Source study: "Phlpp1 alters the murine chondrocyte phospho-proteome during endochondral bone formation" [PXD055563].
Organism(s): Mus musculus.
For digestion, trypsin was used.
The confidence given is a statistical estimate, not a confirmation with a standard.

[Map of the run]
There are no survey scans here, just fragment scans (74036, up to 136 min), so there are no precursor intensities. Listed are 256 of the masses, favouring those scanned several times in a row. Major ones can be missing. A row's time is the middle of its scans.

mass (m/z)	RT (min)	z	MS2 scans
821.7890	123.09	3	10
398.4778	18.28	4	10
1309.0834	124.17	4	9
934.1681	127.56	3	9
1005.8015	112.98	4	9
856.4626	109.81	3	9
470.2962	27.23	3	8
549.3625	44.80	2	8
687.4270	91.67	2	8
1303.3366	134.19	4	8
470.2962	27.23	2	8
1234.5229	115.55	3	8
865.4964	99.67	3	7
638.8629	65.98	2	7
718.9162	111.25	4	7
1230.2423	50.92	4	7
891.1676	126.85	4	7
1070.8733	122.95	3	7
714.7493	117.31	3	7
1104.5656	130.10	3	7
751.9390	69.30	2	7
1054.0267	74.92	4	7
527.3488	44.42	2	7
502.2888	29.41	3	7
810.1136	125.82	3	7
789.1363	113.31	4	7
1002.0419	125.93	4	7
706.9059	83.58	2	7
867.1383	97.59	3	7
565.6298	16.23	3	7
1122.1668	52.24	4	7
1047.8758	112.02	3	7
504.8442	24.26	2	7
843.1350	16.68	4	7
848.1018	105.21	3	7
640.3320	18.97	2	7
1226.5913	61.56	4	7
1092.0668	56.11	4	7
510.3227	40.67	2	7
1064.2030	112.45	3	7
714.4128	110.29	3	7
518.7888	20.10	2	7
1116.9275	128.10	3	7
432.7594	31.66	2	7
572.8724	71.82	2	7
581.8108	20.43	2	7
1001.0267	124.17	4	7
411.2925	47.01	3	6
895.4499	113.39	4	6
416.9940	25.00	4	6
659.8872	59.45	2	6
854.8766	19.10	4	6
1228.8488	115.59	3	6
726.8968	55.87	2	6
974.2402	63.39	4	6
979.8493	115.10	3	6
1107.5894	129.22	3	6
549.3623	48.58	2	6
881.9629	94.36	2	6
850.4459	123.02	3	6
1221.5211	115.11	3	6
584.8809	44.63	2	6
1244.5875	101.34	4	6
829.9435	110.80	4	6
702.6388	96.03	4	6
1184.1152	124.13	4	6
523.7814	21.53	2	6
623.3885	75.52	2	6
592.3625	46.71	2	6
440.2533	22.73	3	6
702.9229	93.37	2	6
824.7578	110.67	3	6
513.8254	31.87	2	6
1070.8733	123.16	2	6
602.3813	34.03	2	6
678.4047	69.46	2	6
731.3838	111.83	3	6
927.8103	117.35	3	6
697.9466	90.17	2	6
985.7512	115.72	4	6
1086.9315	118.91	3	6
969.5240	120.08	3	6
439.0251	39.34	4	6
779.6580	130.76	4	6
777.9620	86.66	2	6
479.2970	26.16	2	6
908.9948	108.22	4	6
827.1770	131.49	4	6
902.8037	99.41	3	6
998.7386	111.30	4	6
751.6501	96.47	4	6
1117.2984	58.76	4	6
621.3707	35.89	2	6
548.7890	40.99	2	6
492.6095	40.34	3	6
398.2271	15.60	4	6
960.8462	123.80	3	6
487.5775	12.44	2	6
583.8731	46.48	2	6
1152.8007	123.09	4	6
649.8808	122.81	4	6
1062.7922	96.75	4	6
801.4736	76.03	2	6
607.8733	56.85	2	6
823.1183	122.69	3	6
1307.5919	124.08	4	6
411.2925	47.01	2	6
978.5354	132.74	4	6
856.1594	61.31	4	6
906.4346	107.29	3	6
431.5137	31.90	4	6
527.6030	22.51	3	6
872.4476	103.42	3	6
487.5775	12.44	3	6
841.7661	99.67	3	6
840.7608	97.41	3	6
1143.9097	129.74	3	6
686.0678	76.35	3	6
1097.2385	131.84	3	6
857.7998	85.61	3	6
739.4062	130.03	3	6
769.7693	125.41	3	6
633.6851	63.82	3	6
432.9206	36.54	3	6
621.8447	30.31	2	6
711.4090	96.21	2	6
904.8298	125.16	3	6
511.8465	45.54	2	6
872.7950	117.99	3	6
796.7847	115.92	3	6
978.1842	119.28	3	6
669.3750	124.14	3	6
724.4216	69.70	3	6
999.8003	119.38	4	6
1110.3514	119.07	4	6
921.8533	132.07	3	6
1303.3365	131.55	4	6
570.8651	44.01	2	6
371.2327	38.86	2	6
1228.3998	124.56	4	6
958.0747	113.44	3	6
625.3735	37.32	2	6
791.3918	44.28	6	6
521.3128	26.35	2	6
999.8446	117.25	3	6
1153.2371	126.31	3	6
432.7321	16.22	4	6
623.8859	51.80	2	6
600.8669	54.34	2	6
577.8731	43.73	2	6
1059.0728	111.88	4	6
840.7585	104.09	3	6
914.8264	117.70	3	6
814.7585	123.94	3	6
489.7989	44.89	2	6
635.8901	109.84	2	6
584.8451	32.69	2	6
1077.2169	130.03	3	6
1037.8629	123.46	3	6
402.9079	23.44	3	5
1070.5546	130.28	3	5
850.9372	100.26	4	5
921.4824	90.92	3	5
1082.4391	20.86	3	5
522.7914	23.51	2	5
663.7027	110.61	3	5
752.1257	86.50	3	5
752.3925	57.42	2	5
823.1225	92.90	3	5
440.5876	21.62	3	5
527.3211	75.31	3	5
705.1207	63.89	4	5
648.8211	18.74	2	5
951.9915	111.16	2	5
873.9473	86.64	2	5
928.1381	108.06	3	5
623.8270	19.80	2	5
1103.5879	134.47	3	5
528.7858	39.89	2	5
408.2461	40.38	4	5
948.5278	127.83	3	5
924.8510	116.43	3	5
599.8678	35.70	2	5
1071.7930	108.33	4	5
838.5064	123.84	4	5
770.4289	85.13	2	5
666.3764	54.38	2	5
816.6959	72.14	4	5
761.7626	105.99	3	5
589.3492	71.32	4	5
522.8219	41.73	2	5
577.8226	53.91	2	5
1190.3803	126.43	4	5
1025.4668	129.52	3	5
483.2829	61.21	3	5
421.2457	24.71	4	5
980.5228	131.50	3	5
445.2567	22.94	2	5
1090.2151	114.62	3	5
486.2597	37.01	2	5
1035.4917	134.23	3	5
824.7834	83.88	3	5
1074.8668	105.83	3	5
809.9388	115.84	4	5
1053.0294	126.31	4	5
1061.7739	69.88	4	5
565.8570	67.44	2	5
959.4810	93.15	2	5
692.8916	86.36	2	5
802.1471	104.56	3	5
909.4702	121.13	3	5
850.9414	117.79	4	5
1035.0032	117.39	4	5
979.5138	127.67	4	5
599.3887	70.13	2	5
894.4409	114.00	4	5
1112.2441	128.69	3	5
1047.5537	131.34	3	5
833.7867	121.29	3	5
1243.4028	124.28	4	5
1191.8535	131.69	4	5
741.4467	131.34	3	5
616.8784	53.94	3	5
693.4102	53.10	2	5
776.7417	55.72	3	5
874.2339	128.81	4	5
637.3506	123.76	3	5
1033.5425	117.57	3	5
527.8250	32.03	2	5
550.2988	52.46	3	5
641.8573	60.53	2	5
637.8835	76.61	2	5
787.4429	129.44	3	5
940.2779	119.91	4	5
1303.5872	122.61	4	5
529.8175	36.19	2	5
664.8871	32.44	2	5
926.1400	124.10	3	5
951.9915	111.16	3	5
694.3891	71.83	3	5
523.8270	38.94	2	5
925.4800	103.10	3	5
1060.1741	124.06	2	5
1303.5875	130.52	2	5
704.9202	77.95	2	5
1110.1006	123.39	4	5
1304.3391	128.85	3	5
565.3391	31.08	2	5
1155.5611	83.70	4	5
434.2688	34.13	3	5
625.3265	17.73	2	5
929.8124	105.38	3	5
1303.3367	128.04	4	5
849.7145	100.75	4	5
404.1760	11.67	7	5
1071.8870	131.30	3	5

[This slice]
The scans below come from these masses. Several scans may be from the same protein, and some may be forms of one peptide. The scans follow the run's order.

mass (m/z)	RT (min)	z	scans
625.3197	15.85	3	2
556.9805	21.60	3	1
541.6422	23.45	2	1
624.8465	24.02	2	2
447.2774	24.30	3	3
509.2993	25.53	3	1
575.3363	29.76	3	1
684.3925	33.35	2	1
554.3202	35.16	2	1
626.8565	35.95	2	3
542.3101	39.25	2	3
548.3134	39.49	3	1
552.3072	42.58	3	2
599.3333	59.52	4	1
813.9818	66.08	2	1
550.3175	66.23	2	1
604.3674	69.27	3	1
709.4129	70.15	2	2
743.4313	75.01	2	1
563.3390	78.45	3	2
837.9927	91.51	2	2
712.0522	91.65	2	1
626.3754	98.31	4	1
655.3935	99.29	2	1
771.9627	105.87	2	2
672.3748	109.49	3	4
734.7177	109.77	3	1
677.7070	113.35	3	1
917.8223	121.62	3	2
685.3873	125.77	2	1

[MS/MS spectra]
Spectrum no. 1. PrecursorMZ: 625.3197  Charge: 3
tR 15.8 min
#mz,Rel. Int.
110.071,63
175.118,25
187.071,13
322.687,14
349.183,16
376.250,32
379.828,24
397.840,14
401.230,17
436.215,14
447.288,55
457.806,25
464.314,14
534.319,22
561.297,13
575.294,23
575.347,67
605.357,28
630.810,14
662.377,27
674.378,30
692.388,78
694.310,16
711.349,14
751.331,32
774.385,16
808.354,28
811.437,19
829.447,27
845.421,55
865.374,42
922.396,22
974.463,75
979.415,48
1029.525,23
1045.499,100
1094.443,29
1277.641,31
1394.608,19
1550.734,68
Plausible peptides:
  [TMTpro]-TQASHAEANQQQTR, probability 0.99
Protein: Ribosome-binding protein 1 (Rrbp1, Q99PL5)
Ion assignments: 175.12 is y1 +R, 774.39 is y6, 845.42 is y7 +A, 974.46 is y8 +E, 1045.50 is y9 +A, 534.32 is b2 +[TMTpro]-TQ, 605.36 is b3 +A, 692.39 is b4 +S, 829.45 is b5 +H, 1029.53 is b7 +AE, 674.38 is b4-H2O, 811.44 is b5-H2O, 110.07 is imm H

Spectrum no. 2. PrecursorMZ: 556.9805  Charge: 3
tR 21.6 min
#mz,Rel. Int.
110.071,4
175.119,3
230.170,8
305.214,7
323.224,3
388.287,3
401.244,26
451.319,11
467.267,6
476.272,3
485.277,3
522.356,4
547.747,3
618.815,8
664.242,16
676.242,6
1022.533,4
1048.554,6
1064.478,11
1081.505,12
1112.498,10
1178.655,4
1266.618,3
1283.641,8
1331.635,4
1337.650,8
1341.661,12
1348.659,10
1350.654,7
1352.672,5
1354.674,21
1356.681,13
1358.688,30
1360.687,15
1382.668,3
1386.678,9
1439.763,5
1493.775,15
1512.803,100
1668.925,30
Plausible peptides:
  [TMTpro]-GEGASNQNRK[TMTpro], probability 0.60
  another sequence or form, probability 0.40
Protein: Ribosome-binding protein 1 (Rrbp1, Q99PL5), if the peptide is right
Ion assignments: 451.32 is y1 +K[TMTpro], 1178.66 is y8, 1668.93 is precursor, 305.21 is cleaved tag

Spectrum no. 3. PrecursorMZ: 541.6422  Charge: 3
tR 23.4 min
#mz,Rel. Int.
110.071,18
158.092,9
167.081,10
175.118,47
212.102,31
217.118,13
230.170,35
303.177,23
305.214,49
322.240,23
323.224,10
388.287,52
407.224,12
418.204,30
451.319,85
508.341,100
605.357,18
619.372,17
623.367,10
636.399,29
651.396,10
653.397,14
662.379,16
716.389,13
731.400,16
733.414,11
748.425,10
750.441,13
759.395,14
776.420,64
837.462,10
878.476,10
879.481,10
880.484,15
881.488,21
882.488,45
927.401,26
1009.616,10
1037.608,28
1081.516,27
Plausible peptides:
  [TMTpro]-KGDGNPNQGK[TMTpro], probability 0.50
  K[TMTpro]GDGNPNQGK[TMTpro], probability 0.45
Protein: Ribosome-binding protein 1 (Rrbp1, Q99PL5)
Ion assignments for the leading candidate: 451.32 is y1 +K[TMTpro], 508.34 is y2 +G, 636.40 is y3 +Q, 750.44 is y4 +N, 605.36 is b3 +[TMTpro]-KGD, 662.38 is b4 +G, 776.42 is b5 +N, 619.37 is y3-NH3, 733.41 is y4-NH3, 759.40 is b5-NH3, 748.43 is a5, 305.21 is cleaved tag

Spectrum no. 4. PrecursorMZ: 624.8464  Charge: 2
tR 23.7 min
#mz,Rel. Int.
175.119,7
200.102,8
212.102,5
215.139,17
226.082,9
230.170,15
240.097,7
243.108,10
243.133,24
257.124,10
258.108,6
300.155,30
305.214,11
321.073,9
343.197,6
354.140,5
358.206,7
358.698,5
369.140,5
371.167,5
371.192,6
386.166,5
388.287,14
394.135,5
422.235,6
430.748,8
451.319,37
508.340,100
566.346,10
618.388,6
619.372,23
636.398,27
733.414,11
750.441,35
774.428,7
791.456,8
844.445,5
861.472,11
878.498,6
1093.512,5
Plausible peptides:
  IEGAQNQGK[TMTpro], probability 0.99
Protein: Ribosome-binding protein 1 (Rrbp1, Q99PL5)
Ion assignments: 451.32 is y1 +K[TMTpro], 508.34 is y2 +G, 636.40 is y3 +Q, 750.44 is y4 +N, 878.50 is y5 +Q, 243.13 is b2 +IE, 300.16 is b3 +G, 371.19 is b4 +A, 618.39 is y3-H2O, 619.37 is y3-NH3, 733.41 is y4-NH3, 861.47 is y5-NH3, 215.14 is a2, 343.20 is a4, 200.10 is int. AQ, 240.10 is int. EGA-H2O, 243.11 is int. QN, 257.12 is int. GAQ, 258.11 is int. EGA, 371.17 is int. QNQ, 386.17 is int. EGAQ, 305.21 is cleaved tag

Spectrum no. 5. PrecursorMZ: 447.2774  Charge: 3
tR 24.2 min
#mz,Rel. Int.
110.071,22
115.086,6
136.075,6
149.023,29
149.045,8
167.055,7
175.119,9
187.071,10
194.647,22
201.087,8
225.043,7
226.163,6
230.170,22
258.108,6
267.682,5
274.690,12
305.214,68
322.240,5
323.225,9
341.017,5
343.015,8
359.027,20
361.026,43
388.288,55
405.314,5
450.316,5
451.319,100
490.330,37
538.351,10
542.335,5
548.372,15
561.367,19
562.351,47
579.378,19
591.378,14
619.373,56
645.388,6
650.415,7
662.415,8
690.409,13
Plausible peptides:
  K[TMTpro]GEAAQK[TMTpro], probability 0.80
  another sequence or form, probability 0.20
Protein: Ribosome-binding protein 1 (Rrbp1, Q99PL5), if the peptide is right
Ion assignments: 451.32 is y1 +K[TMTpro], 226.16 is y1++, 579.38 is y2 +Q, 650.42 is y3 +A, 490.33 is b2 +K[TMTpro]G, 619.37 is b3 +E, 690.41 is b4 +A, 561.37 is y2-H2O, 562.35 is y2-NH3, 405.31 is a1, 591.38 is a3, 662.42 is a4, 258.11 is int. GEA, 305.21 is cleaved tag

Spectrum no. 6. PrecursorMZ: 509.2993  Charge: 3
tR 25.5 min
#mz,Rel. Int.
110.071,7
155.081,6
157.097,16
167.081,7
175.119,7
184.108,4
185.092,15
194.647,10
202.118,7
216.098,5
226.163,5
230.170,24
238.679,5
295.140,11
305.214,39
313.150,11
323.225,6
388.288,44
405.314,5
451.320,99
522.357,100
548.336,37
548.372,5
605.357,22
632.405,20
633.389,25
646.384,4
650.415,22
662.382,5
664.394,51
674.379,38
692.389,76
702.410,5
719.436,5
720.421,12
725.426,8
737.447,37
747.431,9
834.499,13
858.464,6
Plausible peptides:
  K[TMTpro]DGSPSQAK[TMTpro], probability 0.65
  [TMTpro]-KDGSPSQAK[TMTpro], probability 0.30
Protein: Ribosome-binding protein 1 (Rrbp1, Q99PL5)
Ion assignments for the leading candidate: 451.32 is y1 +K[TMTpro], 226.16 is y1++, 522.36 is y2 +A, 650.42 is y3 +Q, 737.45 is y4 +S, 834.50 is y5 +P, 548.34 is b2 +K[TMTpro]D, 605.36 is b3 +G, 692.39 is b4 +S, 632.41 is y3-H2O, 633.39 is y3-NH3, 719.44 is y4-H2O, 720.42 is y4-NH3, 674.38 is b4-H2O, 858.46 is b6-H2O, 405.31 is a1, 664.39 is a4, 157.10 is int. SP-CO, 167.08 is int. SP-H2O, 185.09 is int. SP, 216.10 is int. SQ, 295.14 is int. PSQ-H2O, 313.15 is int. PSQ, 305.21 is cleaved tag

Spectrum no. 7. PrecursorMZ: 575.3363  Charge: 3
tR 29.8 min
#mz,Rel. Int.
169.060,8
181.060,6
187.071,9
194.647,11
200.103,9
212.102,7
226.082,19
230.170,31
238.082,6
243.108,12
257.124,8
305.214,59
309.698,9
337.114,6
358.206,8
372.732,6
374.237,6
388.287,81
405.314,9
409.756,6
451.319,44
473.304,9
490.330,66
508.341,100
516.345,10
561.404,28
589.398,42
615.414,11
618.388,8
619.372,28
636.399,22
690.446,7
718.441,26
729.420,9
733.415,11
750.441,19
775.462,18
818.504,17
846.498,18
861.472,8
Plausible peptides:
  K[TMTpro]GVEGAQNQGK[TMTpro], probability 0.95
Protein: Ribosome-binding protein 1 (Rrbp1, Q99PL5)
Ion assignments: 451.32 is y1 +K[TMTpro], 508.34 is y2 +G, 636.40 is y3 +Q, 750.44 is y4 +N, 490.33 is b2 +K[TMTpro]G, 589.40 is b3 +V, 718.44 is b4 +E, 775.46 is b5 +G, 846.50 is b6 +A, 618.39 is y3-H2O, 619.37 is y3-NH3, 733.42 is y4-NH3, 861.47 is y5-NH3, 473.30 is b2-NH3, 405.31 is a1, 561.40 is a3, 690.45 is a4, 818.50 is a6, 169.06 is int. EG-H2O, 187.07 is int. EG, 200.10 is int. AQ, 243.11 is int. QN, 257.12 is int. GAQ, 305.21 is cleaved tag

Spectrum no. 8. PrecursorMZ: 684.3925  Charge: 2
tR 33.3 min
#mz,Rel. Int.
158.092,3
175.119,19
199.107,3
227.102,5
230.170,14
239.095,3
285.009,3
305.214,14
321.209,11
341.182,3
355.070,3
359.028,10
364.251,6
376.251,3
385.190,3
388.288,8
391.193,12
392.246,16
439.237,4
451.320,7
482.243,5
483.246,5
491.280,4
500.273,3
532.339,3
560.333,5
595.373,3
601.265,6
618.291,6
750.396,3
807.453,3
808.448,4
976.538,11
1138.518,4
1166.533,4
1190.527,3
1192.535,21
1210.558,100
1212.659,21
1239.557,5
Plausible peptides:
  [TMTpro]-SPAGGNEK[TMTpro], probability 0.90
Protein: StAR-related lipid transfer protein 7, mitochondrial (Stard7, Q8R1R3)
Ion assignments: 451.32 is y1 +K[TMTpro], 808.45 is y5, 976.54 is y7 +PA, 392.25 is b1 +[TMTpro]-S, 560.33 is b3 +PA, 364.25 is a1, 532.34 is a3, 305.21 is cleaved tag

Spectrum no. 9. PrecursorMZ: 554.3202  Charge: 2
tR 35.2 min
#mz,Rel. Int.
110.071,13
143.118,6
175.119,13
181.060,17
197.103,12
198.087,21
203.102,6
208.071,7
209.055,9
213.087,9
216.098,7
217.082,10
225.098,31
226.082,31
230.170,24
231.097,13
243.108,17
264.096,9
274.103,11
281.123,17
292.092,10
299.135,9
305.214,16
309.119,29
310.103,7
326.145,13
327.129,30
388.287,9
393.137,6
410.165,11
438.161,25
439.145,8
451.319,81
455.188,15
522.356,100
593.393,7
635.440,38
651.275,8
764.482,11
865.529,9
Plausible peptides:
  QNTELAK[TMTpro], probability 0.99
Protein: Ribosome-binding protein 1 (Rrbp1, Q99PL5)
Ion assignments: 451.32 is y1 +K[TMTpro], 522.36 is y2 +A, 635.44 is y3 +L, 764.48 is y4 +E, 865.53 is y5 +T, 243.11 is b2 +QN, 225.10 is b2-H2O, 226.08 is b2-NH3, 326.15 is b3-H2O, 327.13 is b3-NH3, 455.19 is b4-H2O, 198.09 is int. NT-H2O, 203.10 is int. TE-CO, 213.09 is int. TE-H2O, 216.10 is int. NT, 231.10 is int. TE, 305.21 is cleaved tag

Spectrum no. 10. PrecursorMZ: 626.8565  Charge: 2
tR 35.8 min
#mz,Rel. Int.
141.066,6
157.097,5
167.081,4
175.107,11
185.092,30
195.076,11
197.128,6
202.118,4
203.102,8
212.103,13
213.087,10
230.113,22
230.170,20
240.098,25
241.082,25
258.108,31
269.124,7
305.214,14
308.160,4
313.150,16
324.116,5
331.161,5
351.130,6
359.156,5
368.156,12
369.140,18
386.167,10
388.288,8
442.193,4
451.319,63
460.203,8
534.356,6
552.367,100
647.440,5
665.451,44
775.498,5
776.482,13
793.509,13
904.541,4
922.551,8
Plausible peptides:
  TTQEQLTK[TMTpro], probability 0.99
Protein: Ribosome-binding protein 1 (Rrbp1, Q99PL5)
Ion assignments: 451.32 is y1 +K[TMTpro], 552.37 is y2 +T, 665.45 is y3 +L, 793.51 is y4 +Q, 922.55 is y5 +E, 203.10 is b2 +TT, 331.16 is b3 +Q, 460.20 is b4 +E, 534.36 is y2-H2O, 647.44 is y3-H2O, 775.50 is y4-H2O, 776.48 is y4-NH3, 904.54 is y5-H2O, 185.09 is b2-H2O, 313.15 is b3-H2O, 442.19 is b4-H2O, 175.11 is a2, 202.12 is int. TQ-CO, 212.10 is int. TQ-H2O, 230.11 is int. TQ, 240.10 is int. QE-H2O, 258.11 is int. QE, 359.16 is int. TQE, 368.16 is int. QEQ-H2O, 386.17 is int. QEQ, 305.21 is cleaved tag

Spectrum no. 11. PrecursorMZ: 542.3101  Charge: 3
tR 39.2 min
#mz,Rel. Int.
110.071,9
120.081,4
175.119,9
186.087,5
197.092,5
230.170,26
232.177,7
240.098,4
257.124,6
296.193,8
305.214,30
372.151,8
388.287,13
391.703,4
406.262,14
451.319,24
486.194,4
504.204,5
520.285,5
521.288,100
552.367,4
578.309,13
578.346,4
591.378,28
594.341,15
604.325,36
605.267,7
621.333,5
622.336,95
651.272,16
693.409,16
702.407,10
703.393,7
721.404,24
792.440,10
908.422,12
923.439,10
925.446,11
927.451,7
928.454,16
Plausible peptides:
  [TMTpro]-TDTVANQGT[Dehydrated]K[TMTpro], probability 0.60
  another sequence or form, probability 0.40
Protein: Ribosome-binding protein 1 (Rrbp1, Q99PL5), if the peptide is right
Ion assignments: 451.32 is y1 +K[TMTpro], 591.38 is y3 +GT[Dehydrated], 296.19 is y3++, 406.26 is b1 +[TMTpro]-T, 521.29 is b2 +D, 622.34 is b3 +T, 721.40 is b4 +V, 792.44 is b5 +A, 702.41 is y4-NH3, 604.33 is b3-H2O, 703.39 is b4-H2O, 594.34 is a3, 693.41 is a4, 186.09 is int. AN, 305.21 is cleaved tag

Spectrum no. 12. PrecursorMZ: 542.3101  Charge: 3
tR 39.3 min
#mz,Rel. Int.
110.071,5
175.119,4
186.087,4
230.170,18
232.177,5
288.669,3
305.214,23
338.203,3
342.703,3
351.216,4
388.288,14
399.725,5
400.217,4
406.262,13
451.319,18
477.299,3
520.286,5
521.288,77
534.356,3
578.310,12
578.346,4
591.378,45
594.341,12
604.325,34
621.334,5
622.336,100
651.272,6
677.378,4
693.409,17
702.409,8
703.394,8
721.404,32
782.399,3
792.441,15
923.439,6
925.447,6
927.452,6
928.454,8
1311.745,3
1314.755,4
Plausible peptides:
  [TMTpro]-TDTVANQGT[Dehydrated]K[TMTpro], probability 0.90
Protein: Ribosome-binding protein 1 (Rrbp1, Q99PL5)
Ion assignments: 451.32 is y1 +K[TMTpro], 534.36 is y2 +T[Dehydrated], 591.38 is y3 +G, 406.26 is b1 +[TMTpro]-T, 521.29 is b2 +D, 622.34 is b3 +T, 721.40 is b4 +V, 792.44 is b5 +A, 702.41 is y4-NH3, 351.22 is y4-H2O++, 604.33 is b3-H2O, 703.39 is b4-H2O, 594.34 is a3, 693.41 is a4, 186.09 is int. AN, 305.21 is cleaved tag

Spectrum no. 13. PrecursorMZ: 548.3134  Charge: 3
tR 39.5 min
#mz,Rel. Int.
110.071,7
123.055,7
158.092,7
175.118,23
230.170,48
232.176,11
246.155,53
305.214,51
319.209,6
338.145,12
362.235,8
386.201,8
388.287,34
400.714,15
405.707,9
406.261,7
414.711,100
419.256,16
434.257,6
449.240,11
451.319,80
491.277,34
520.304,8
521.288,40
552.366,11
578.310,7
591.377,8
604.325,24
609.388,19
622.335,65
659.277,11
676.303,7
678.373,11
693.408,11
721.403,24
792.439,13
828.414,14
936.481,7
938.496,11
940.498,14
Against scan 12, the neutral mass is about 18.01 Da heavier. The peaks in common include that scan's b1, b2, b3, b4, b5 and y1. Shifted by that mass: that scan's y2 to 552.37, y3 to 609.39.
Plausible peptides:
  [TMTpro]-TDTVANQGTK[TMTpro], probability 0.99
Protein: Ribosome-binding protein 1 (Rrbp1, Q99PL5)
Ion assignments: 451.32 is y1 +K[TMTpro], 552.37 is y2 +T, 609.39 is y3 +G, 406.26 is b1 +[TMTpro]-T, 521.29 is b2 +D, 622.34 is b3 +T, 721.40 is b4 +V, 792.44 is b5 +A, 591.38 is y3-H2O, 604.33 is b3-H2O, 693.41 is a4, 386.20 is int. TVAN, 305.21 is cleaved tag

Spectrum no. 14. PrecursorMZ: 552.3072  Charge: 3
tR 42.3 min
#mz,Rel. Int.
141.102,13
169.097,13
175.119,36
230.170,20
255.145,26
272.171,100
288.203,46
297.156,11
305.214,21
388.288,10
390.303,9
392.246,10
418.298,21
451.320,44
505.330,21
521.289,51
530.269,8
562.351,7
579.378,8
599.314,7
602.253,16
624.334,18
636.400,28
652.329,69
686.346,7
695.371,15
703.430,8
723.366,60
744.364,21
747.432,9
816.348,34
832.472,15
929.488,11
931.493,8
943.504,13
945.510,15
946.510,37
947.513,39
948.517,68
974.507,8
Plausible peptides:
  [TMTpro]-SEMAPAQGQK[TMTpro], probability 0.99
Protein: Ribosome-binding protein 1 (Rrbp1, Q99PL5)
Ion assignments: 451.32 is y1 +K[TMTpro], 579.38 is y2 +Q, 636.40 is y3 +G, 392.25 is b1 +[TMTpro]-S, 521.29 is b2 +E, 652.33 is b3 +M, 723.37 is b4 +A, 562.35 is y2-NH3, 747.43 is y4-NH3, 624.33 is a3, 695.37 is a4, 297.16 is int. PAQ, 305.21 is cleaved tag

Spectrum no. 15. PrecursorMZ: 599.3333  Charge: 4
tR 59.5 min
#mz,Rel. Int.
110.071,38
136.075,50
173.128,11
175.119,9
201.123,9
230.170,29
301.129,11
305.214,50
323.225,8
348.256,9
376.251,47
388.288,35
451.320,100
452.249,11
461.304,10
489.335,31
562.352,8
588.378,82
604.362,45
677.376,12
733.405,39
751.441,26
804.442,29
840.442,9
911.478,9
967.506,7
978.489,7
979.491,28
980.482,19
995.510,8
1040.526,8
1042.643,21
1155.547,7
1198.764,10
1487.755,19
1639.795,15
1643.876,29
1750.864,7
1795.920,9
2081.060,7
Plausible peptides:
  [TMTpro]-AIN[Deamidated]EAYK[TMTpro]EDYHK[TMTpro], probability 0.99
Protein: Annexin A6 (Anxa6, P14824)
Ion assignments: 451.32 is y1 +K[TMTpro], 588.38 is y2 +H, 751.44 is y3 +Y, 995.51 is y5 +ED, 376.25 is b1 +[TMTpro]-A, 489.34 is b2 +I, 604.36 is b3 +N[Deamidated], 733.41 is b4 +E, 804.44 is b5 +A, 967.51 is b6 +Y, 1643.88 is b9 +K[TMTpro]ED, 978.49 is y5-NH3, 348.26 is a1, 301.13 is int. YH, 562.35 is int. K[TMTpro]E, 677.38 is int. K[TMTpro]ED, 840.44 is int. YK[TMTpro]ED, 110.07 is imm H, 136.08 is imm Y, 305.21 is cleaved tag

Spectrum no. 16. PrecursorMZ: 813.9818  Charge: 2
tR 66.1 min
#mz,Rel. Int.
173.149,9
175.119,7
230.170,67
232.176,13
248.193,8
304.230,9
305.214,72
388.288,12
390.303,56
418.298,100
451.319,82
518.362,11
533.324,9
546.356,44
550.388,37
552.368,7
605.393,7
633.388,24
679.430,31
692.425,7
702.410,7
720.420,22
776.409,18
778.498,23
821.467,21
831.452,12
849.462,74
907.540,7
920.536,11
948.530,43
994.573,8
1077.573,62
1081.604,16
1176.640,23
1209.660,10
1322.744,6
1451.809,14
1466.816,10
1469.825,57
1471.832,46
Plausible peptides:
  [TMTpro]-LQSSEVEVK[TMTpro], probability 0.99
Protein: Ribosome-binding protein 1 (Rrbp1, Q99PL5)
Ion assignments: 451.32 is y1 +K[TMTpro], 550.39 is y2 +V, 679.43 is y3 +E, 778.50 is y4 +V, 907.54 is y5 +E, 994.57 is y6 +S, 1081.60 is y7 +S, 1209.66 is y8 +Q, 418.30 is b1 +[TMTpro]-L, 546.36 is b2 +Q, 633.39 is b3 +S, 720.42 is b4 +S, 849.46 is b5 +E, 948.53 is b6 +V, 1077.57 is b7 +E, 1176.64 is b8 +V, 702.41 is b4-H2O, 831.45 is b5-H2O, 390.30 is a1, 518.36 is a2, 605.39 is a3, 692.43 is a4, 821.47 is a5, 920.54 is a6, 305.21 is cleaved tag

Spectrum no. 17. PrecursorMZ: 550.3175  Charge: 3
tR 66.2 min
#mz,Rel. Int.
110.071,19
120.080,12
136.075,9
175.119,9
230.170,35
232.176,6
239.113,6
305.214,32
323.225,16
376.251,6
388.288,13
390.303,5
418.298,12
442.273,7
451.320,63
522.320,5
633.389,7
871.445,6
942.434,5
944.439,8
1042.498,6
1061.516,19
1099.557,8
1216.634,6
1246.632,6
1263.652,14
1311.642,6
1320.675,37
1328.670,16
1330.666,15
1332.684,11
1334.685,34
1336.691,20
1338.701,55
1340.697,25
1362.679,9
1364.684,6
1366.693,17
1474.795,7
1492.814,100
Plausible peptides:
  [TMTpro]-LQSSEVEVK[TMTpro], carrying a sodium ion in place of a proton (+21.982 Da) at an undetermined site, probability 0.40
  another sequence or form, probability 0.60
Protein: Ribosome-binding protein 1 (Rrbp1, Q99PL5), if the peptide is right
Ion assignments: 451.32 is y1 +K[TMTpro], 418.30 is b1 +[TMTpro]-L, 633.39 is b3 +QS, 871.45 is b5 +SE[Cation:Na], 1099.56 is b7 +VE, 390.30 is a1, 305.21 is cleaved tag

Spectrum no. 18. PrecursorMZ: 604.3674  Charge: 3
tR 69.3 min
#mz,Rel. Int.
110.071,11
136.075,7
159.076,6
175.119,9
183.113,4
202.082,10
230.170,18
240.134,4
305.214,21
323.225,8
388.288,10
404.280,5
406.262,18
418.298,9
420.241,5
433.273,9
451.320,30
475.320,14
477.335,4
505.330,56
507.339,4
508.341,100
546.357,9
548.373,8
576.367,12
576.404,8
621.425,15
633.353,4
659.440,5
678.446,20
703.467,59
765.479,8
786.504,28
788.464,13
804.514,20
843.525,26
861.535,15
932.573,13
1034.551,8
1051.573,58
Plausible peptides:
  [TMTpro]-TVVVTGANSGIGK[TMTpro], probability 0.99
Protein: Dehydrogenase/reductase SDR family member 13 (Dhrs13, Q5SS80)
Ion assignments: 451.32 is y1 +K[TMTpro], 508.34 is y2 +G, 621.43 is y3 +I, 678.45 is y4 +G, 765.48 is y5 +S, 406.26 is b1 +[TMTpro]-T, 505.33 is b2 +V, 703.47 is b4 +VV, 804.51 is b5 +T, 861.54 is b6 +G, 932.57 is b7 +A, 786.50 is b5-H2O, 843.53 is b6-H2O, 477.34 is a2, 576.40 is a3, 159.08 is int. TG, 202.08 is int. NS, 305.21 is cleaved tag

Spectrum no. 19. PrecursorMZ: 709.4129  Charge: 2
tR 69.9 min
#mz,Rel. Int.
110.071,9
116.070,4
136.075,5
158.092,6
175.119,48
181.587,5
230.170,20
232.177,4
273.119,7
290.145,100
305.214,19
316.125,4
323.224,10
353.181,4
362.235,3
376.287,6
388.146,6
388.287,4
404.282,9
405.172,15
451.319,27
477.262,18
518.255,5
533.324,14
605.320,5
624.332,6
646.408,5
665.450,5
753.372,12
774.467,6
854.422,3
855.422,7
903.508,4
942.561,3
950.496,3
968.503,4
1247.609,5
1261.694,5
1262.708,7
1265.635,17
Plausible peptides:
  [TMTpro]-GDFETIK[TMTpro], probability 0.98
Protein: Lymphokine-activated killer T-cell-originated protein kinase (Pbk, Q9JJ78)
Ion assignments: 451.32 is y1 +K[TMTpro], 665.45 is y3 +TI, 362.24 is b1 +[TMTpro]-G, 477.26 is b2 +D, 624.33 is b3 +F, 753.37 is b4 +E, 854.42 is b5 +T, 305.21 is cleaved tag

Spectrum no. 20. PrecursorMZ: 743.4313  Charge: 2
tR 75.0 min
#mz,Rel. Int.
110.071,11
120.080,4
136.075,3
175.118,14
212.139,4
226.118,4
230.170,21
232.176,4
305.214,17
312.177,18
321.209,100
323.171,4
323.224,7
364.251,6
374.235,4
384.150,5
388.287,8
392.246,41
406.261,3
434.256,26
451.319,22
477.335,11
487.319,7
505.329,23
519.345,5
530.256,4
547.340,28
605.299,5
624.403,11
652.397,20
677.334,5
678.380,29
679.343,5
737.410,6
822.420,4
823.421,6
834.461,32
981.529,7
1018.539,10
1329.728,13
Plausible peptides:
  [TMTpro]-SIFPGGGDK[TMTpro], probability 0.99
Protein: Serine/threonine-protein kinase PAK 3 (Pak3, Q61036)
Ion assignments: 451.32 is y1 +K[TMTpro], 737.41 is y5, 834.46 is y6 +P, 981.53 is y7 +F, 392.25 is b1 +[TMTpro]-S, 505.33 is b2 +I, 652.40 is b3 +F, 487.32 is b2-H2O, 364.25 is a1, 477.34 is a2, 624.40 is a3, 384.15 is int. PGGGD, 120.08 is imm F, 305.21 is cleaved tag

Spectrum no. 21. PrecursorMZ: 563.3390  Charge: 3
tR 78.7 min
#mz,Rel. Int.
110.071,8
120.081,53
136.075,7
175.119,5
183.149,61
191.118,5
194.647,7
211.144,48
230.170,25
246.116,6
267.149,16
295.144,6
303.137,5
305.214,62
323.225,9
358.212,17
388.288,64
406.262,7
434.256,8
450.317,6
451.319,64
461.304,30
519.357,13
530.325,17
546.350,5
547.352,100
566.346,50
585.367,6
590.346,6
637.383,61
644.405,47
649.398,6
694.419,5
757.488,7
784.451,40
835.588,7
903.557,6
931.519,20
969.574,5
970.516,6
Plausible peptides:
  NK[TMTpro]PLFFADK[TMTpro], probability 0.99
Protein: Annexin A6 (Anxa6, P14824)
Ion assignments: 451.32 is y1 +K[TMTpro], 566.35 is y2 +D, 637.38 is y3 +A, 784.45 is y4 +F, 931.52 is y5 +F, 547.35 is b2 +NK[TMTpro], 644.41 is b3 +P, 757.49 is b4 +L, 530.33 is b2-NH3, 519.36 is a2, 183.15 is int. PL-CO, 211.14 is int. PL, 267.15 is int. FF-CO, 295.14 is int. FF, 358.21 is int. PLF, 120.08 is imm F, 305.21 is cleaved tag

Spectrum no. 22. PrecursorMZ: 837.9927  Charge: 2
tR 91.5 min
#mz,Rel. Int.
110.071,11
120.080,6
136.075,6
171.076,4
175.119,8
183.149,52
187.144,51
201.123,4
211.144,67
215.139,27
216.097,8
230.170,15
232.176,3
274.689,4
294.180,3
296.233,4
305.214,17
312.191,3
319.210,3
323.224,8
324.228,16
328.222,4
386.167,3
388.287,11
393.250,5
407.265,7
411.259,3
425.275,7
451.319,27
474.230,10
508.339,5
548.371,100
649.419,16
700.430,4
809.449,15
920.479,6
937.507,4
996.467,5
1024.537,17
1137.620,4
Plausible peptides:
  TIIPLISQC[Carbamidomethyl]TPK[TMTpro], probability 0.99
Protein: Malate dehydrogenase, mitochondrial (Mdh2, P08249)
Ion assignments: 451.32 is y1 +K[TMTpro], 548.37 is y2 +P, 649.42 is y3 +T, 809.45 is y4 +C[Carbamidomethyl], 937.51 is y5 +Q, 1024.54 is y6 +S, 1137.62 is y7 +I, 215.14 is b2 +TI, 328.22 is b3 +I, 425.28 is b4 +P, 920.48 is y5-NH3, 407.27 is b4-H2O, 187.14 is a2, 183.15 is int. IP-CO, 201.12 is int. IS, 211.14 is int. IP, 216.10 is int. SQ, 324.23 is int. IIP, 411.26 is int. PLIS, 305.21 is cleaved tag

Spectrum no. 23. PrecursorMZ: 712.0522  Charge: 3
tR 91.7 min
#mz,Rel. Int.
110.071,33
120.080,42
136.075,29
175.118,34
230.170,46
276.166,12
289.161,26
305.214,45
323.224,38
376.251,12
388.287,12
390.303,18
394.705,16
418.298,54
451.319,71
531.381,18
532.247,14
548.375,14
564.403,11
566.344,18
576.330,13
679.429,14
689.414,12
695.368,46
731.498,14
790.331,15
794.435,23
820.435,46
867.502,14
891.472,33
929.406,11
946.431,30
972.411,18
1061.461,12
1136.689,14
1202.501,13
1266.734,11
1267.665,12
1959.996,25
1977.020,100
Plausible peptides:
  [TMTpro]-ILISLATGN[Deamidated]REEGGENR, probability 0.99
Protein: Annexin A6 (Anxa6, P14824)
Ion assignments: 175.12 is y1 +R, 289.16 is y2 +N, 532.25 is y5 +GGE, 790.33 is y7 +EE, 946.43 is y8 +R, 1061.46 is y9 +N[Deamidated], 418.30 is b1 +[TMTpro]-I, 531.38 is b2 +L, 731.50 is b4 +IS, 929.41 is y8-NH3, 1202.50 is y11-NH3, 390.30 is a1, 305.21 is cleaved tag

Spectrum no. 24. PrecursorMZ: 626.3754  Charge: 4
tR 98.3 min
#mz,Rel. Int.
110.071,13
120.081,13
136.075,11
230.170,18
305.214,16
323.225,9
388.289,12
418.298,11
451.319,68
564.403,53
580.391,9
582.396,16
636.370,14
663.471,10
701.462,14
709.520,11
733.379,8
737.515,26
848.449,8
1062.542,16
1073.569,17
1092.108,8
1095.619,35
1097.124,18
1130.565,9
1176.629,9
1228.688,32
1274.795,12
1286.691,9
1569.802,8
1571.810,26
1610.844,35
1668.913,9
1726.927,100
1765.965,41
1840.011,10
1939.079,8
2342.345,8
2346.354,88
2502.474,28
Plausible peptides: unidentified

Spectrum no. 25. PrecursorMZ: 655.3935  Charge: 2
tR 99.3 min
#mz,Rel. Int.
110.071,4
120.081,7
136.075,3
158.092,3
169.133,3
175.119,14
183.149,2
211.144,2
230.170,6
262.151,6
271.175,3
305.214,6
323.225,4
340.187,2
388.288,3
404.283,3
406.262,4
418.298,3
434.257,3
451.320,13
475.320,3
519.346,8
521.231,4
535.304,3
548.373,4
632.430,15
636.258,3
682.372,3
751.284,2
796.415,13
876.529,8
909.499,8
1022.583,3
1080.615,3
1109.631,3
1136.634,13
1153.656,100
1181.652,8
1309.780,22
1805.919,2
Plausible peptides:
  [TMTpro]-ETFNLLLR, probability 0.99
Protein: Dehydrogenase/reductase SDR family member 13 (Dhrs13, Q5SS80)
Ion assignments: 175.12 is y1 +R, 876.53 is y7, 434.26 is b1 +[TMTpro]-E, 535.30 is b2 +T, 682.37 is b3 +F, 796.42 is b4 +N, 909.50 is b5 +L, 1022.58 is b6 +L, 158.09 is y1-NH3, 271.18 is y2-NH3, 406.26 is a1, 1309.78 is precursor, 120.08 is imm F, 305.21 is cleaved tag

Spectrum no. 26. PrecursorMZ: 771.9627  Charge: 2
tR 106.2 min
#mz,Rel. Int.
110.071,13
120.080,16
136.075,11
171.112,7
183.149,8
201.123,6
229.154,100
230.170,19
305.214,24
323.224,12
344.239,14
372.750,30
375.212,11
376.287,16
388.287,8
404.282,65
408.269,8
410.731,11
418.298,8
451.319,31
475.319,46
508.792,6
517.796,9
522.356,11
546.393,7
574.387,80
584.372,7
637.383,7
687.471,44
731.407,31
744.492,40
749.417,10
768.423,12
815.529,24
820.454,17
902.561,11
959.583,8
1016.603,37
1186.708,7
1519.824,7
Plausible peptides:
  [TMTpro]-VAVLGASGGIGQPL, probability 0.99
Protein: Malate dehydrogenase, mitochondrial (Mdh2, P08249)
Ion assignments: 229.15 is y2 +PL, 404.28 is b1 +[TMTpro]-V, 475.32 is b2 +A, 574.39 is b3 +V, 687.47 is b4 +L, 744.49 is b5 +G, 815.53 is b6 +A, 902.56 is b7 +S, 959.58 is b8 +G, 1016.60 is b9 +G, 1186.71 is b11 +IG, 376.29 is a1, 546.39 is a3, 171.11 is int. AV, 305.21 is cleaved tag

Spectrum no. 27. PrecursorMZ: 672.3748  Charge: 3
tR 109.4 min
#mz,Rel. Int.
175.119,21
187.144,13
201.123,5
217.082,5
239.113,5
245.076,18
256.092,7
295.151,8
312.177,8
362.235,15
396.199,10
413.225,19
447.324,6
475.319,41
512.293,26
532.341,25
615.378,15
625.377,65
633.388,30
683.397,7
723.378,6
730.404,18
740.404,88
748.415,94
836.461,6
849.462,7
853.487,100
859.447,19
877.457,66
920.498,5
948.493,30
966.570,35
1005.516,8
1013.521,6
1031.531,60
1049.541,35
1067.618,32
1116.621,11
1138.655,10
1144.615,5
Plausible peptides:
  [TMTpro]-GIGTDEATIIDIVTHR, probability 0.99
Protein: Annexin A6 (Anxa6, P14824)
Ion assignments: 175.12 is y1 +R, 312.18 is y2 +H, 413.23 is y3 +T, 512.29 is y4 +V, 625.38 is y5 +I, 740.40 is y6 +D, 853.49 is y7 +I, 966.57 is y8 +I, 1067.62 is y9 +T, 1138.66 is y10 +A, 362.24 is b1 +[TMTpro]-G, 475.32 is b2 +I, 532.34 is b3 +G, 633.39 is b4 +T, 748.42 is b5 +D, 877.46 is b6 +E, 948.49 is b7 +A, 1049.54 is b8 +T, 295.15 is y2-NH3, 396.20 is y3-NH3, 723.38 is y6-NH3, 836.46 is y7-NH3, 615.38 is b4-H2O, 730.40 is b5-H2O, 859.45 is b6-H2O, 1031.53 is b8-H2O, 1144.62 is b9-H2O, 447.32 is a2, 849.46 is a6, 920.50 is a7, 201.12 is int. VT, 217.08 is int. TD, 239.11 is int. TH, 245.08 is int. DE

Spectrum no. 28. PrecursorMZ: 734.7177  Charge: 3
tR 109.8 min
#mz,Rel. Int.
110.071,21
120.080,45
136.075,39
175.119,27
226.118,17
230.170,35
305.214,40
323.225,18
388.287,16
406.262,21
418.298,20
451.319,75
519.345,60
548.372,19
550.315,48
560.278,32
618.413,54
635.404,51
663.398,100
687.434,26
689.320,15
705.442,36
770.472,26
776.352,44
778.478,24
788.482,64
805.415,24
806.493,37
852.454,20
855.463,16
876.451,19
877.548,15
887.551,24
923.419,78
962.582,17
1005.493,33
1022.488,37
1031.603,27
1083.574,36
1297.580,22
Plausible peptides:
  [TMTpro]-TLVSTVGSMVFSEGEAQR, probability 0.99
Protein: Ribosome-binding protein 1 (Rrbp1, Q99PL5)
Ion assignments: 175.12 is y1 +R, 560.28 is y5, 689.32 is y6 +E, 776.35 is y7 +S, 923.42 is y8 +F, 1022.49 is y9 +V, 1297.58 is y12 +GSM, 406.26 is b1 +[TMTpro]-T, 519.35 is b2 +L, 618.41 is b3 +V, 705.44 is b4 +S, 806.49 is b5 +T, 962.58 is b7 +VG, 687.43 is b4-H2O, 788.48 is b5-H2O, 887.55 is b6-H2O, 1031.60 is b8-H2O, 120.08 is imm F, 305.21 is cleaved tag

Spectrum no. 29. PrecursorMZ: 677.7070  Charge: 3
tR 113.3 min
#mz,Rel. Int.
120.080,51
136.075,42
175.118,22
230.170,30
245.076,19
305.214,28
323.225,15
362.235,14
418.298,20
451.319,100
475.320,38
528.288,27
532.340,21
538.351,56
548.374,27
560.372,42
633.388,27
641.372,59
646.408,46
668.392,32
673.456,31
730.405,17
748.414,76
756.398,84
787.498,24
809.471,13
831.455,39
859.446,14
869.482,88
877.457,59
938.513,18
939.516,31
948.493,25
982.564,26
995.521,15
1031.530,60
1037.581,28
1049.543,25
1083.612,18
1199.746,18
Relative to scan 27, this peptide measures about 16.00 Da heavier. The peaks in common include that scan's b2, b3, b4, b5, b6, b7, b8 and y1. Moved by the same mass: scan 27's y4 to 528.29, y5 to 641.37, y6 to 756.40, y7 to 869.48, y8 to 982.56.
Plausible peptides:
  [TMTpro]-GIGTDEATIIDIVTH[Oxidation]R, probability 0.70
  another sequence or form, probability 0.30
Protein: Annexin A6 (Anxa6, P14824), if the peptide is right
Ion assignments: 175.12 is y1 +R, 528.29 is y4 +VTH[Oxidation], 641.37 is y5 +I, 756.40 is y6 +D, 869.48 is y7 +I, 982.56 is y8 +I, 1083.61 is y9 +T, 362.24 is b1 +[TMTpro]-G, 475.32 is b2 +I, 532.34 is b3 +G, 633.39 is b4 +T, 748.41 is b5 +D, 877.46 is b6 +E, 948.49 is b7 +A, 1049.54 is b8 +T, 730.41 is b5-H2O, 859.45 is b6-H2O, 1031.53 is b8-H2O, 245.08 is int. DE, 305.21 is cleaved tag

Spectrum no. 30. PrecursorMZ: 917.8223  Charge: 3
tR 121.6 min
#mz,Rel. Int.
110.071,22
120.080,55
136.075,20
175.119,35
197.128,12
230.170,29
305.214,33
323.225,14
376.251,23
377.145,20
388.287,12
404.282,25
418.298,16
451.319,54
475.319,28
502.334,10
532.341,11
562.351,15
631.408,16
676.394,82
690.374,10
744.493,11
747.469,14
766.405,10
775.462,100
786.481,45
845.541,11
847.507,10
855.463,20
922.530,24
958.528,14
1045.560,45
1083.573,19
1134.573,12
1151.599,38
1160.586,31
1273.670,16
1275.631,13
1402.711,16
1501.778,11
Plausible peptides:
  [TMTpro]-AVSNVFNDVVELDSGDGNITLLR, probability 0.99
Protein: Probable ubiquitin carboxyl-terminal hydrolase MINDY-4 (Mindy4, Q3UQI9)
Ion assignments: 175.12 is y1 +R, 502.33 is y4 +TLL, 786.48 is y7 +GNI, 958.53 is y9 +GD, 1045.56 is y10 +S, 1160.59 is y11 +D, 1273.67 is y12 +L, 1402.71 is y13 +E, 1501.78 is y14 +V, 376.25 is b1 +[TMTpro]-A, 475.32 is b2 +V, 562.35 is b3 +S, 676.39 is b4 +N, 775.46 is b5 +V, 922.53 is b6 +F, 1151.60 is b8 +ND, 1134.57 is b8-NH3, 747.47 is a5, 377.15 is int. FND, 120.08 is imm F, 305.21 is cleaved tag

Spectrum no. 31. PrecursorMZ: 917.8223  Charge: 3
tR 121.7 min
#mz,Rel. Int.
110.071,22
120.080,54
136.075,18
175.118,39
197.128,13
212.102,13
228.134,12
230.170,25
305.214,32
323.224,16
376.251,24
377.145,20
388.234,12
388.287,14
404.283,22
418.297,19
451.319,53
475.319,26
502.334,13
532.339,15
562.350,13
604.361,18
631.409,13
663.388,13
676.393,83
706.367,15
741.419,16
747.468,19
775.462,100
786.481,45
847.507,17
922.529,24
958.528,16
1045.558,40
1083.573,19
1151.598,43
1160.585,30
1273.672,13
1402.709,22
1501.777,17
The same precursor as scan 30 and at about the same time. The peaks in common include scan 30's y4, y7, y9, y10, y11, y12, y13 and y14.
Plausible peptides:
  [TMTpro]-AVSNVFNDVVELDSGDGNITLLR, probability 0.99
Protein: Probable ubiquitin carboxyl-terminal hydrolase MINDY-4 (Mindy4, Q3UQI9)
Ion assignments: 175.12 is y1 +R, 502.33 is y4 +TLL, 786.48 is y7 +GNI, 958.53 is y9 +GD, 1045.56 is y10 +S, 1160.59 is y11 +D, 1273.67 is y12 +L, 1402.71 is y13 +E, 1501.78 is y14 +V, 376.25 is b1 +[TMTpro]-A, 475.32 is b2 +V, 562.35 is b3 +S, 676.39 is b4 +N, 775.46 is b5 +V, 922.53 is b6 +F, 1151.60 is b8 +ND, 747.47 is a5, 228.13 is int. NI, 377.15 is int. FND, 120.08 is imm F, 305.21 is cleaved tag

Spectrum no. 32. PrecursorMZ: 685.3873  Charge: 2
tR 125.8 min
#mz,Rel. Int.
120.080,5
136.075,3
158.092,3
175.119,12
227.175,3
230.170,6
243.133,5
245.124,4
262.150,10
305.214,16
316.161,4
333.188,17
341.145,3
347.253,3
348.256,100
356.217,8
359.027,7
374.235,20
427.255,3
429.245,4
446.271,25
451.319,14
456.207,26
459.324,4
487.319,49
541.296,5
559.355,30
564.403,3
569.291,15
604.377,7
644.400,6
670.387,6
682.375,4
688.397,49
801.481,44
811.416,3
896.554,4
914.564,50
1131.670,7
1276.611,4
Plausible peptides:
  [TMTpro]-C[Trioxidation]LIEILASR, probability 0.90
Protein: Annexin A6 (Anxa6, P14824) (or a close relative)
Ion assignments: 175.12 is y1 +R, 262.15 is y2 +S, 333.19 is y3 +A, 446.27 is y4 +L, 559.36 is y5 +I, 688.40 is y6 +E, 801.48 is y7 +I, 914.56 is y8 +L, 456.21 is b1 +[TMTpro]-C[Trioxidation], 569.29 is b2 +L, 682.38 is b3 +I, 811.42 is b4 +E, 158.09 is y1-NH3, 245.12 is y2-NH3, 316.16 is y3-NH3, 429.25 is y4-NH3, 670.39 is y6-H2O, 896.55 is y8-H2O, 541.30 is a2, 227.18 is int. LI, 243.13 is int. IE, 356.22 is int. LIE, 427.26 is int. EILA, 305.21 is cleaved tag

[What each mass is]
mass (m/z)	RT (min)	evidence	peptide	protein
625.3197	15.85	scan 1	[TMTpro]-TQASHAEANQQQTR	Rrbp1
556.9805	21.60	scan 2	[TMTpro]-GEGASNQNRK[TMTpro] (uncertain)	Rrbp1, if the peptide is right
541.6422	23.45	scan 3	[TMTpro]-KGDGNPNQGK[TMTpro] (site uncertain)	Rrbp1
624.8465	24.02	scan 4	IEGAQNQGK[TMTpro]	Rrbp1
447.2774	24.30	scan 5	K[TMTpro]GEAAQK[TMTpro] (uncertain)	Rrbp1, if the peptide is right
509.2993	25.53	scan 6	K[TMTpro]DGSPSQAK[TMTpro] (site uncertain)	Rrbp1
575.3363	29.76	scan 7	K[TMTpro]GVEGAQNQGK[TMTpro]	Rrbp1
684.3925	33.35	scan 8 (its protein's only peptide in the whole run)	[TMTpro]-SPAGGNEK[TMTpro]	Stard7 (rests on one peptide)
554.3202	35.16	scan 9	QNTELAK[TMTpro]	Rrbp1
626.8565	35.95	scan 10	TTQEQLTK[TMTpro]	Rrbp1
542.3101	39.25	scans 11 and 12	[TMTpro]-TDTVANQGT[Dehydrated]K[TMTpro]	Rrbp1
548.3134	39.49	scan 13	[TMTpro]-TDTVANQGTK[TMTpro]	Rrbp1
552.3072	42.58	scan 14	[TMTpro]-SEMAPAQGQK[TMTpro]	Rrbp1
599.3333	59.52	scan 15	[TMTpro]-AIN[Deamidated]EAYK[TMTpro]EDYHK[TMTpro]	Anxa6
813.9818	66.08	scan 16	[TMTpro]-LQSSEVEVK[TMTpro]	Rrbp1
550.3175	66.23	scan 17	[TMTpro]-LQSSEVEVK[TMTpro] plus a sodium ion in place of a proton (+21.982 Da), site not determined (only a guess)	Rrbp1, if the peptide is right
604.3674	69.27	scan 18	[TMTpro]-TVVVTGANSGIGK[TMTpro]	Dhrs13
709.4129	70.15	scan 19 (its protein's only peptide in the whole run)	[TMTpro]-GDFETIK[TMTpro]	Pbk (rests on one peptide)
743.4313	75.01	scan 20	[TMTpro]-SIFPGGGDK[TMTpro]	Pak3
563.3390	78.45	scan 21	NK[TMTpro]PLFFADK[TMTpro]	Anxa6
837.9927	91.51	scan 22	TIIPLISQC[Carbamidomethyl]TPK[TMTpro]	Mdh2
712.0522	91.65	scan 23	[TMTpro]-ILISLATGN[Deamidated]REEGGENR	Anxa6
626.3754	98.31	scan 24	not assigned	-
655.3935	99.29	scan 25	[TMTpro]-ETFNLLLR	Dhrs13
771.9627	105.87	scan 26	[TMTpro]-VAVLGASGGIGQPL	Mdh2
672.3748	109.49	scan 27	[TMTpro]-GIGTDEATIIDIVTHR	Anxa6
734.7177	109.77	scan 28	[TMTpro]-TLVSTVGSMVFSEGEAQR	Rrbp1
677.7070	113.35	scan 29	[TMTpro]-GIGTDEATIIDIVTH[Oxidation]R (uncertain)	Anxa6, if the peptide is right
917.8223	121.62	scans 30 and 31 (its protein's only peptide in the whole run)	[TMTpro]-AVSNVFNDVVELDSGDGNITLLR	Mindy4 (rests on one peptide)
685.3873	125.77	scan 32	[TMTpro]-C[Trioxidation]LIEILASR	Anxa6 (or a close relative)

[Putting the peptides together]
- Scans 1, 3, 4, 6, 7, 9, 10, 12, 13, 14, 16 and 28: 11 peptides of Ribosome-binding protein 1 (Rrbp1, Q99PL5). These scans cover residues 380-390, 432-440, 722-731, 743-752, 783-791, 803-812, 855-872, 1023-1029, 1125-1133, 1175-1188 and 1571-1578 of its 1605 residues. Scans 2, 5, 11 and 17 may belong here too.
- Scans 15, 21, 23, 27 and 32: 5 peptides of Annexin A6 (Anxa6, P14824). These scans cover residues 114-122, 378-393, 472-483, 500-516 and 599-607 of its 673 residues. 1 of the peptides could also come from a close relative. Scan 29 may belong here too.
- Scans 18 and 25: 2 peptides of Dehydrogenase/reductase SDR family member 13 (Dhrs13, Q5SS80). These scans cover residues 38-50 and 133-140 of its 376 residues.
- Scans 22 and 26: 2 peptides of Malate dehydrogenase, mitochondrial (Mdh2, P08249). These scans cover residues 27-40 and 204-215 of its 338 residues.